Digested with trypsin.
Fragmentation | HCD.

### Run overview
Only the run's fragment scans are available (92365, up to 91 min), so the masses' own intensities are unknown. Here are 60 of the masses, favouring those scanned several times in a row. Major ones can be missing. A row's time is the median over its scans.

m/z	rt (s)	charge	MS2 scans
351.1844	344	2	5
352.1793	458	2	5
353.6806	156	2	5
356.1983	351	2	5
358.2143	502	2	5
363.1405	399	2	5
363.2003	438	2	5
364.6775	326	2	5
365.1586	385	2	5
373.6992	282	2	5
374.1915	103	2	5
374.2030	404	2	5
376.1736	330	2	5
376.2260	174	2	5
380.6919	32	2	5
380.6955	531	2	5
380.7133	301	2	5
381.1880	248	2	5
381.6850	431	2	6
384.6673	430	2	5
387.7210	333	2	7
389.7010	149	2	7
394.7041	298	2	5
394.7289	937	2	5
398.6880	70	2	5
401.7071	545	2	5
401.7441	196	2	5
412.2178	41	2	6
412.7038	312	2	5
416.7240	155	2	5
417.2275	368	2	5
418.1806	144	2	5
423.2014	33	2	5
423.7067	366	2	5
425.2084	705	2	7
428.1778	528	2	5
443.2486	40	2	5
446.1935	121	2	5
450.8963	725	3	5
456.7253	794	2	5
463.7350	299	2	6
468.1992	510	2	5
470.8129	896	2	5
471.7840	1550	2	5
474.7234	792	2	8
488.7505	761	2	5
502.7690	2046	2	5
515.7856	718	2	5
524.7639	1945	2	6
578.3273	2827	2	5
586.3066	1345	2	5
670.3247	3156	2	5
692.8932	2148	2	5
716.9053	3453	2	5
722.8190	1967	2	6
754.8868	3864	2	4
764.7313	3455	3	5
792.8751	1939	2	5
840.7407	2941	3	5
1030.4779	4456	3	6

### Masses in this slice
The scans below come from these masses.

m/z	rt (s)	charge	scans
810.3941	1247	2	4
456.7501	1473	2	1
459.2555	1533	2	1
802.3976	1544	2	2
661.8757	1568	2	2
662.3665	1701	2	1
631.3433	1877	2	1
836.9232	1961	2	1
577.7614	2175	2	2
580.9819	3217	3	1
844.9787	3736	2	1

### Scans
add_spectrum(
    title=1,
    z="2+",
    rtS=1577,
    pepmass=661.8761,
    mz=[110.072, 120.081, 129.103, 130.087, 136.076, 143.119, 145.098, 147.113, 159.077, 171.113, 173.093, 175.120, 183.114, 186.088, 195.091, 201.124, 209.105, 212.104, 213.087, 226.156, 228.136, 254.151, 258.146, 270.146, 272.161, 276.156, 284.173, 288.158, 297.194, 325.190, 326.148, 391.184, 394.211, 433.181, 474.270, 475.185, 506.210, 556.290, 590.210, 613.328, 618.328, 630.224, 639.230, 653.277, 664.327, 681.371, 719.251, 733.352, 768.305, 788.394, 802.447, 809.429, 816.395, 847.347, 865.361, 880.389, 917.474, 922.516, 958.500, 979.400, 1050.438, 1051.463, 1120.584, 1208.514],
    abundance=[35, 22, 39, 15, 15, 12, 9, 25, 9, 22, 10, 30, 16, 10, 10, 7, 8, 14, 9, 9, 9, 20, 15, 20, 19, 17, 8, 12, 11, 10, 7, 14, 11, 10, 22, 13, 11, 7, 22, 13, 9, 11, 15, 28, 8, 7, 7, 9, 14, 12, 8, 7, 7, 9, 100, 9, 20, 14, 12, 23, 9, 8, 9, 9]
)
Possible peptides:
* SSLLLQSNPVHK (0.90)
Peak identities: y1-H2O (129.103) | imm H (110.072) | y1 (147.113) | b3-H2O (270.146) | y1-NH3 (130.087) | y8 (922.516) | b3 (288.158) | y2 (284.173) | y6 (681.371) | y7 (809.429)
Further peaks fit a co-eluting peptide: LGTANPDFDDEK/2 at m/z 661.30, with b2 (171.113) | b3 (272.161) | y2 (276.156) | y3 (391.184) | y4 (506.210) | y5 (653.277) | y6 (768.305) | b8 (816.395) | y7 (865.361) | y8 (979.400) | y9 (1050.438) | y11 (1208.514)

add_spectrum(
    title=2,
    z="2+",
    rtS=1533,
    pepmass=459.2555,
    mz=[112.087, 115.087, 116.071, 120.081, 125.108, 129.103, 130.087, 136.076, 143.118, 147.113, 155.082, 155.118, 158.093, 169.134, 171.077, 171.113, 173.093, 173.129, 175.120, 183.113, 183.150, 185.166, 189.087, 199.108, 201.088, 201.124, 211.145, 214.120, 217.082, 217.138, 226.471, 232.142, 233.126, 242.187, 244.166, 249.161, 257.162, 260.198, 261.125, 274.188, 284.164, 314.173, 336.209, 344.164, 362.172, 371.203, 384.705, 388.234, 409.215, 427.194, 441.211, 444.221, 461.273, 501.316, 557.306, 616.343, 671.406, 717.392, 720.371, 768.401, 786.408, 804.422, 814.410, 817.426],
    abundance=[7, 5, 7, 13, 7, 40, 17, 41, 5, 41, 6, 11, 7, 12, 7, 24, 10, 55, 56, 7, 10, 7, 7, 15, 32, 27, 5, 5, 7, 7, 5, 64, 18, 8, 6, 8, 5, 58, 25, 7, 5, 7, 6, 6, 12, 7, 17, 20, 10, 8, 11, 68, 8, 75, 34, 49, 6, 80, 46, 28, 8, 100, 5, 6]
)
Possible peptides:
* LSTDLNVR (0.95)
Peak identities: y7 (804.422) | y6 (717.392) | y4 (501.316) | y1 (175.120) | a2 (173.129) | y5 (616.343) | b2 (201.124) | y3 (388.234) | y7-H2O (786.408) | imm R-NH3 (112.087) | y1-NH3 (158.093) | b2-H2O (183.113) | y3-NH3 (371.203) | y2 (274.188) | y2-NH3 (257.162) | b3-H2O (284.164)

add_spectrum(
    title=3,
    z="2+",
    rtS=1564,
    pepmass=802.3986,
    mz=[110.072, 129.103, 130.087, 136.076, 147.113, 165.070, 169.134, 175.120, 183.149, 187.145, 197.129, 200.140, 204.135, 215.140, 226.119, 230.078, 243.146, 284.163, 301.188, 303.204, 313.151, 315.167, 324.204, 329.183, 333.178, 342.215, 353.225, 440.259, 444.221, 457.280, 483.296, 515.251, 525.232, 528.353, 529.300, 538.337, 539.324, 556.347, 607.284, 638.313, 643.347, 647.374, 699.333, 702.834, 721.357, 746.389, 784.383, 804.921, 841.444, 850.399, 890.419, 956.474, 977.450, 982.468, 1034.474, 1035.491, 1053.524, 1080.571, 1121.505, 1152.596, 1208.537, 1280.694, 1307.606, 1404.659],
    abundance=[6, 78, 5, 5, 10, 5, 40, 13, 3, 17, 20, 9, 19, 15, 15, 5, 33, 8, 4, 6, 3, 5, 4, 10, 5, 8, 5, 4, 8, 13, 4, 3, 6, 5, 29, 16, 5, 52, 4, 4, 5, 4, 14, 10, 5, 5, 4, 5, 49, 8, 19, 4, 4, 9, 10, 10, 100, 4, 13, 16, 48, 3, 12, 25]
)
Possible peptides:
* AKPVSSGSPWYGPDR (0.99)
Peak identities: y11 (1208.537) | y13 (1404.659) | y7 (890.419) | y10 (1121.505) | y1 (175.120) | y12 (1307.606) | y9 (1034.474) | y13 2+ (702.834) | b2 (200.140) | internal PVS (284.163) | y4 (444.221) | imm Y (136.076) | y8 (977.450) | y5 (607.284) | b5 (483.296) | internal PVSSGS (515.251)

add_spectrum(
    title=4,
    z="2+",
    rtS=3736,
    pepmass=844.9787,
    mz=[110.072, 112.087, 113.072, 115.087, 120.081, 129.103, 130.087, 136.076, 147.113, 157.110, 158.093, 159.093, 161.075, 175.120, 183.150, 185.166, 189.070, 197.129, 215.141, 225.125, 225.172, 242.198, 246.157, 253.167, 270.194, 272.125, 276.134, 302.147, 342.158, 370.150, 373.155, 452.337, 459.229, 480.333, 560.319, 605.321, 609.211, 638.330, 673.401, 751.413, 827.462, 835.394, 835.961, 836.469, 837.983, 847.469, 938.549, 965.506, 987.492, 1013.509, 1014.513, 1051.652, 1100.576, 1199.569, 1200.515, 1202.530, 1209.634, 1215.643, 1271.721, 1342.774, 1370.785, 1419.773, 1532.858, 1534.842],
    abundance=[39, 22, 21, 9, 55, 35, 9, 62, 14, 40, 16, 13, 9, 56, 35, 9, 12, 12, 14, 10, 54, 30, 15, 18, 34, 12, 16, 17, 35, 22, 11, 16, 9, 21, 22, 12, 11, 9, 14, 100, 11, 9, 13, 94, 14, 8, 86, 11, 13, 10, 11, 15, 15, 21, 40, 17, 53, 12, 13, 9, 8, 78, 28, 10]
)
Possible peptides:
* RIPIPVFDIYGVGSR (0.99)
Peak identities: y7 (751.413) | precursor-NH3 2+ (836.469) | b8 (938.549) | y13 (1419.773) | imm Y (136.076) | y1 (175.120) | imm F (120.081) | y11 (1209.634) | y1-H2O (157.110) | b2 (270.194) | a2 (242.198) | y14 (1532.858) | imm R-NH3 (112.087) | b4 (480.333) | b2-NH3 (253.167) | y3-NH3 (302.147) | a4 (452.337) | y1-NH3 (158.093) | b11 (1271.721) | y11 2+ (605.321) | internal PV (197.129) | y9 M+1 (1014.513) | y9 (1013.509) | y6 (638.330) | internal PVFD (459.229) | b12 (1370.785)

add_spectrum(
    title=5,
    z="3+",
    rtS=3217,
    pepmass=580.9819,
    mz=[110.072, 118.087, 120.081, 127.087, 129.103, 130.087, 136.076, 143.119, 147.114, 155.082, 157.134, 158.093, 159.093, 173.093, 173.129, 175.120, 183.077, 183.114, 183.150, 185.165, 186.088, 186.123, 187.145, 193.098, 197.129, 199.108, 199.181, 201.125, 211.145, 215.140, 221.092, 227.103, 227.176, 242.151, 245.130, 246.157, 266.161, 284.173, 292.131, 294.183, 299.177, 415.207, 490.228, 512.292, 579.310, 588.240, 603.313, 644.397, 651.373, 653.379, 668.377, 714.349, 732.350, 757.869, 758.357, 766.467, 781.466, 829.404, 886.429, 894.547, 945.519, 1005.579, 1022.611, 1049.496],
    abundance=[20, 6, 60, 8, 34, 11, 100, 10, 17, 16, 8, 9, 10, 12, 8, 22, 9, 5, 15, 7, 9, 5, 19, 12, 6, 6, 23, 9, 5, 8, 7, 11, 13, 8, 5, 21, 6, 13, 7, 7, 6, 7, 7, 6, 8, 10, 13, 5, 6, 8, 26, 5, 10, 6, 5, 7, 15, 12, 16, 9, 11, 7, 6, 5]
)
Possible peptides:
* EAGYNAIQLIGVVEHK (0.90)
Peak identities: imm Y (136.076) | y1-H2O (129.103) | y6 (668.377) | imm H (110.072) | y1 (147.114) | y7 (781.466) | y2 (284.173) | a2 (173.093) | y1-NH3 (130.087) | b6-H2O (588.240) | y8 (894.547) | b2-H2O (183.077) | internal AGY (292.131) | y9-NH3 (1005.579) | y4 (512.292) | y2-H2O (266.161) | y9 (1022.611)

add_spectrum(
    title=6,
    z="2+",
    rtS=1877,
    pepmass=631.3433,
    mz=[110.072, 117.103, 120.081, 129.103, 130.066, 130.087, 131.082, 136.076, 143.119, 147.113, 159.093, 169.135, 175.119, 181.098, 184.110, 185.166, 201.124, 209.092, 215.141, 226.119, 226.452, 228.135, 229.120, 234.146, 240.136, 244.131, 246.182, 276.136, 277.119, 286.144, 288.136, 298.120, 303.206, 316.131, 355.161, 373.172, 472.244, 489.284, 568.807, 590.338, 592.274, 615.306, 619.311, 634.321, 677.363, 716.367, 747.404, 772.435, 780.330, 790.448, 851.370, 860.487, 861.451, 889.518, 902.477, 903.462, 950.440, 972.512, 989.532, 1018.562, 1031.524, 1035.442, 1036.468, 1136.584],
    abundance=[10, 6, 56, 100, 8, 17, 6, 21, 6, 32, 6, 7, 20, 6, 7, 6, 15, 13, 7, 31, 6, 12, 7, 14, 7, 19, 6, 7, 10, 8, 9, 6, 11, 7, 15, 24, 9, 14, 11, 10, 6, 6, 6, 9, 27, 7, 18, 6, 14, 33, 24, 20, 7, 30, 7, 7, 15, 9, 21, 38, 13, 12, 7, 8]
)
Possible peptides:
* DKEVISTWGVK (0.99)
Peak identities: y1-H2O (129.103) | y9 (1018.562) | y7 (790.448) | y1 (147.113) | b2-H2O (226.119) | y8 (889.518) | y6 (677.363) | b3 (373.172) | b2 (244.131) | y1-NH3 (130.087) | b3-H2O (355.161) | y4 (489.284) | y3 (303.206) | y5 (590.338) | b4 (472.244) | y7-H2O (772.435) | y2 (246.182) | imm W (159.093)

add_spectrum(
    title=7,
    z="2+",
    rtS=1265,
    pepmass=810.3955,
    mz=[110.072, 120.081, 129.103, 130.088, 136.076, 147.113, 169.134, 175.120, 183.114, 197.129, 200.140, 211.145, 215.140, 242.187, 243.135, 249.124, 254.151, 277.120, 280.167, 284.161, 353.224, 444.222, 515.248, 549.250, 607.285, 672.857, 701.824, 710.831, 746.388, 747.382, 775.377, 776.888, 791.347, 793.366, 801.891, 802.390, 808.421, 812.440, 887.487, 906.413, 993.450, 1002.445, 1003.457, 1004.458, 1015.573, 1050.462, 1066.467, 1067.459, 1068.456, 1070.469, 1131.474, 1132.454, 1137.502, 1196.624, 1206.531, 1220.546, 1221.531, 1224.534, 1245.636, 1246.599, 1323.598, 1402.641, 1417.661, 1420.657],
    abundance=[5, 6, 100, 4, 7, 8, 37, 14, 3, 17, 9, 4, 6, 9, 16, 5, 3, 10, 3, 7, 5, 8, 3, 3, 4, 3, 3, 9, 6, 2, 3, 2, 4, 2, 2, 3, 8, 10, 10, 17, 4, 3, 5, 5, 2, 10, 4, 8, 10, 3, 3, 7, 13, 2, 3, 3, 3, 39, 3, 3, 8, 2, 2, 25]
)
Relative to scan 3, the neutral mass is about 15.99 Da heavier. The peaks in common include that scan's b2, y1, y4 and y5. Moved by the same mass: scan 3's y7 to 906.413, y8 to 993.450, y9 to 1050.462, y10 to 1137.502, y11 to 1224.534.
Possible peptides:
* AKPVSSGSP(+15.99)WYGPDR (0.65)
* AKPVSSGSPW(+15.99)YGPDR (0.20)
Peak identities for the leading candidate: y11 (1224.534) | y13 (1420.657) | y7 (906.413) | y1 (175.120) | y10 (1137.502) | y9 (1050.462) | y13 2+ (710.831) | b2 (200.140) | y12 (1323.598) | y4 (444.222) | imm Y (136.076) | internal PVS (284.161) | y8 (993.450) | y5 (607.285) | internal PVSSGS (515.248) | precursor-NH3 2+ M+1 (802.390) | y13-H2O 2+ (701.824) | y11-H2O (1206.531) | b2-NH3 (183.114) | b3-NH3 (280.167) | y6 (793.366) | y13-H2O (1402.641) | precursor-NH3 2+ (801.891)

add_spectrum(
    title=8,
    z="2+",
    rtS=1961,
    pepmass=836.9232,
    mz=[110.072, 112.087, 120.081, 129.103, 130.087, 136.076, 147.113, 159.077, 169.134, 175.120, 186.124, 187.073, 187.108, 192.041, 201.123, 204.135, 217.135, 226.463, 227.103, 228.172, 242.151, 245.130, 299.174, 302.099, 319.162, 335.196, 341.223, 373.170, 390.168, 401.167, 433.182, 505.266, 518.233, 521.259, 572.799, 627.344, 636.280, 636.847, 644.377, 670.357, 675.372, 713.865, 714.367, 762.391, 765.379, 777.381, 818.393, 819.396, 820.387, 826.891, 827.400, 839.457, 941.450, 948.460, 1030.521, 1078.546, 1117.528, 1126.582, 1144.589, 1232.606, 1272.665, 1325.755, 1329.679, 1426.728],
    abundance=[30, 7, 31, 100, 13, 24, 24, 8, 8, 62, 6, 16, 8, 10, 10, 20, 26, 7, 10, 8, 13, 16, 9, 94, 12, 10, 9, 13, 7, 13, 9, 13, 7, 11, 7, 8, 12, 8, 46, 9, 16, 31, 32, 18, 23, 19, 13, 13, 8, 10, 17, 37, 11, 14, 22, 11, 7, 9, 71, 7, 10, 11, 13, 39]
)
Possible peptides:
* DADVKPVGTDGISVDGK (0.99)
Peak identities: y1-H2O (129.103) | b3 (302.099) | y12 (1144.589) | y1 (147.113) | b8-NH3 (765.379) | y11-NH3 (1030.521) | y2 (204.135) | y7 (675.372) | b2 (187.073) | y10 (948.460) | y5 (505.266) | b4 (401.167) | y1-NH3 (130.087) | y3 (319.162) | y13 (1272.665) | y12-H2O (1126.582) | a2 (159.077) | y13 2+ (636.847) | y2-NH3 (187.108) | y12 2+ (572.799) | y2-H2O (186.124)

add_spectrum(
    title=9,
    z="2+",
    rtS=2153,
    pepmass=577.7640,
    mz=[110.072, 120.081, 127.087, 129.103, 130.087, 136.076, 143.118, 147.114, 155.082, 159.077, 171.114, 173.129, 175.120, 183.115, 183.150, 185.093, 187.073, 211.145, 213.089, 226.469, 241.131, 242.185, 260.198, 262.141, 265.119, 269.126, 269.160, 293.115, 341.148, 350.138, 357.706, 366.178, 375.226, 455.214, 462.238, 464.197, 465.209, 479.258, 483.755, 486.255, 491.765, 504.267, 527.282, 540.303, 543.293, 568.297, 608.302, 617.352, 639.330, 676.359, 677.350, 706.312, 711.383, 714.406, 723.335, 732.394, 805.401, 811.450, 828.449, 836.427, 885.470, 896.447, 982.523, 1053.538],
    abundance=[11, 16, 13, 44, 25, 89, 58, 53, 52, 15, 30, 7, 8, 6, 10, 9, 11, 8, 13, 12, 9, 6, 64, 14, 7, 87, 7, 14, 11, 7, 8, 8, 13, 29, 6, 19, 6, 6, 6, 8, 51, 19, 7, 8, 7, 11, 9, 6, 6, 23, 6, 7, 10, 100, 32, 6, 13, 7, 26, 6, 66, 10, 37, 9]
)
Possible peptides:
* DAYEVLSDDK (0.85)
Peak identities: imm Y (136.076) | y1 (147.114) | y1-H2O (129.103) | y1-NH3 (130.087) | y6 (676.359) | y4 (464.197) | a2 (159.077) | y2 (262.141) | y7 (805.401) | b2 (187.073) | b3 (350.138)
Further peaks fit a co-eluting peptide: VAPGNPIEDLK/2 at m/z 576.82, with b2 (171.114) | y2 (260.198) | y3 (375.226) | y4 (504.267) | y5 (617.352) | y6 (714.406) | y7 (828.449) | y8 (885.470) | y9 (982.523)

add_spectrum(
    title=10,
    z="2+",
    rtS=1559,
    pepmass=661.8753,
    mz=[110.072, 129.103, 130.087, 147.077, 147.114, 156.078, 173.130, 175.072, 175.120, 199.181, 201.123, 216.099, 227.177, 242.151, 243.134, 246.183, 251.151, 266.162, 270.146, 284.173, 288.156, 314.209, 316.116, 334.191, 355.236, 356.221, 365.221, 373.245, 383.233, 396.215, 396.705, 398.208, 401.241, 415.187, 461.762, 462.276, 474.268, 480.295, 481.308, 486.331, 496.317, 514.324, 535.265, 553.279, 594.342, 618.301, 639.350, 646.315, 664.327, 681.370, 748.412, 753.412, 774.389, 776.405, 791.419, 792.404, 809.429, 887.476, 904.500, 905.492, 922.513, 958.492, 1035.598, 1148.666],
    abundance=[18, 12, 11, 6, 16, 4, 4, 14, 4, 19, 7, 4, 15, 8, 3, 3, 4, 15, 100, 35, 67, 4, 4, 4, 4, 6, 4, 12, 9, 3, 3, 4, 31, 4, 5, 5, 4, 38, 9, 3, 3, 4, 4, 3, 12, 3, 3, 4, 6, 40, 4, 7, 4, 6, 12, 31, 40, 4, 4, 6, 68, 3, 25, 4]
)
Same precursor as scan 1 and at about the same time. Shared peaks include that scan's b3, y1, y2, y6, y7 and y8.
Possible peptides:
* SSLLLQSNPVHK (0.99)
Peak identities: b3-H2O (270.146) | y8 (922.513) | b3 (288.156) | y6 (681.370) | y7 (809.429) | y4 (480.295) | y2 (284.173) | y7-NH3 (792.404) | b4 (401.241) | y9 (1035.598) | internal LL-CO (199.181) | imm H (110.072) | y1 (147.114) | y2-H2O (266.162) | internal LL (227.177) | b2 (175.072) | y1-H2O (129.103) | y5 (594.342) | a4 (373.245) | y7-H2O (791.419) | y1-NH3 (130.087) | internal LQ (242.151) | internal SL (201.123) | y8-NH3 (905.492) | a2 (147.077) | y8 2+ (461.762) | internal PVH (334.191) | internal SLL (314.209) | b5 (514.324) | y8-H2O (904.500) | internal LLQ (355.236) | internal SNPV (398.208) | internal SL-CO (173.130) | internal QS (216.099) | b5-H2O (496.317) | a5 (486.331) | y7-NH3 2+ (396.705) | y7-H2O 2+ (396.215)

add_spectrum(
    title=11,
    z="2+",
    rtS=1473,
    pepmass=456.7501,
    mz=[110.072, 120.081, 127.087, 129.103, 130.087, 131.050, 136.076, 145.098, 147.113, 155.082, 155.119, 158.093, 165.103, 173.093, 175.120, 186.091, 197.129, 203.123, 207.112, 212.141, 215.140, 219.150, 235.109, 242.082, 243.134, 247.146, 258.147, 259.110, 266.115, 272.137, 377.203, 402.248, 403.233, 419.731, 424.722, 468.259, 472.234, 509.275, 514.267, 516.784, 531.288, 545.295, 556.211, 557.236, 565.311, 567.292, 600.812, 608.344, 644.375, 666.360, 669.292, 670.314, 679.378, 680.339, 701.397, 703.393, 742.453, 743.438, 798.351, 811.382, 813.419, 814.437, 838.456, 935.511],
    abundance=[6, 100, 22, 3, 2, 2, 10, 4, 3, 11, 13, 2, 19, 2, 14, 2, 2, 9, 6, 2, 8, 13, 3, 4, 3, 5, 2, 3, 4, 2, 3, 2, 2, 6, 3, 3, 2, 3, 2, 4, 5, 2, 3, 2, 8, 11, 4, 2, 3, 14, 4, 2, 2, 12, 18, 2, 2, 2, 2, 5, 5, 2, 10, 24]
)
Possible peptides:
* VFVGTYAR (0.99)
Peak identities: imm F (120.081) | y1 (175.120) | y6 (666.360) | a2 (219.150) | y5 (567.292) | imm Y (136.076) | b2 (247.146) | internal VGT (258.147) | b4 (403.233) | y1-NH3 (158.093)
Further peaks fit a co-eluting peptide: FQGPPHGIQVER/3 at m/z 455.57, with y4 (531.288) | y5 (644.375) | y6 (701.397) | y7 (838.456) | y8 (935.511)

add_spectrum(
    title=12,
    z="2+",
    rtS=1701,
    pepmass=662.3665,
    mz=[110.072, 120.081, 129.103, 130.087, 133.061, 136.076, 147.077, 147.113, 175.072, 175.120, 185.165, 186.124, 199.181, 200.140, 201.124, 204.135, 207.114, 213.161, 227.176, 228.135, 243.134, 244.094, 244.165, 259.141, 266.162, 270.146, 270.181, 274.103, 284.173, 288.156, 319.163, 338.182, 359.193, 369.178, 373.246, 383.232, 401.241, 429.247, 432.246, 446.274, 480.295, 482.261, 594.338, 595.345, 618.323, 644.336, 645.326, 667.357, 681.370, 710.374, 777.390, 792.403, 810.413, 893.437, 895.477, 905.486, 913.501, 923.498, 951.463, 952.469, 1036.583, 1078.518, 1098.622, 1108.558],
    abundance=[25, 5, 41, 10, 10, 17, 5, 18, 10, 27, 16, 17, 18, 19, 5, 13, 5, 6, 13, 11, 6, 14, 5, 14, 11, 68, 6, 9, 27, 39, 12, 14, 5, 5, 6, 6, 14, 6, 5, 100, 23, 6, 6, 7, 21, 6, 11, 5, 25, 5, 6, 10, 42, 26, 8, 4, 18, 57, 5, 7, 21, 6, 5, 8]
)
Compared with scan 1, the neutral mass is about 0.98 Da heavier. Recurring here: scan 1's b3, y1, y2 and y6. Moved by the same mass: scan 1's y7 to 810.413, y8 to 923.498.
Possible peptides:
* SSLLLQ(+0.98)SNPVHK (0.99)
Peak identities: b3-H2O (270.146) | y8 (923.498) | y7 (810.413) | y1-H2O (129.103) | b3 (288.156) | y2 (284.173) | y6 (681.370) | imm H (110.072) | y4 (480.295) | y9 (1036.583) | y1 (147.113) | internal LL-CO (199.181) | b4 (401.241) | internal LL (227.176) | y2-H2O (266.162) | y1-NH3 (130.087) | b2 (175.072) | y7-H2O (792.403) | a4 (373.246) | internal LQ(+0.98) (243.134) | b4-H2O (383.232) | y5 (594.338) | a2 (147.077) | internal SL (201.124) | y8-H2O (905.486)

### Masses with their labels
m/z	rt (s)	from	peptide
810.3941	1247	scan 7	AKPVSSGSP(+15.99)WYGPDR (site uncertain)
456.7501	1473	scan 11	VFVGTYAR
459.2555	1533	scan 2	LSTDLNVR
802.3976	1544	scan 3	AKPVSSGSPWYGPDR
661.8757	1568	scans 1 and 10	SSLLLQSNPVHK
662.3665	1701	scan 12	SSLLLQ(+0.98)SNPVHK
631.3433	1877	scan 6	DKEVISTWGVK
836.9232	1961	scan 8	DADVKPVGTDGISVDGK
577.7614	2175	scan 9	DAYEVLSDDK
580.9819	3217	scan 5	EAGYNAIQLIGVVEHK
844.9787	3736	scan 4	RIPIPVFDIYGVGSR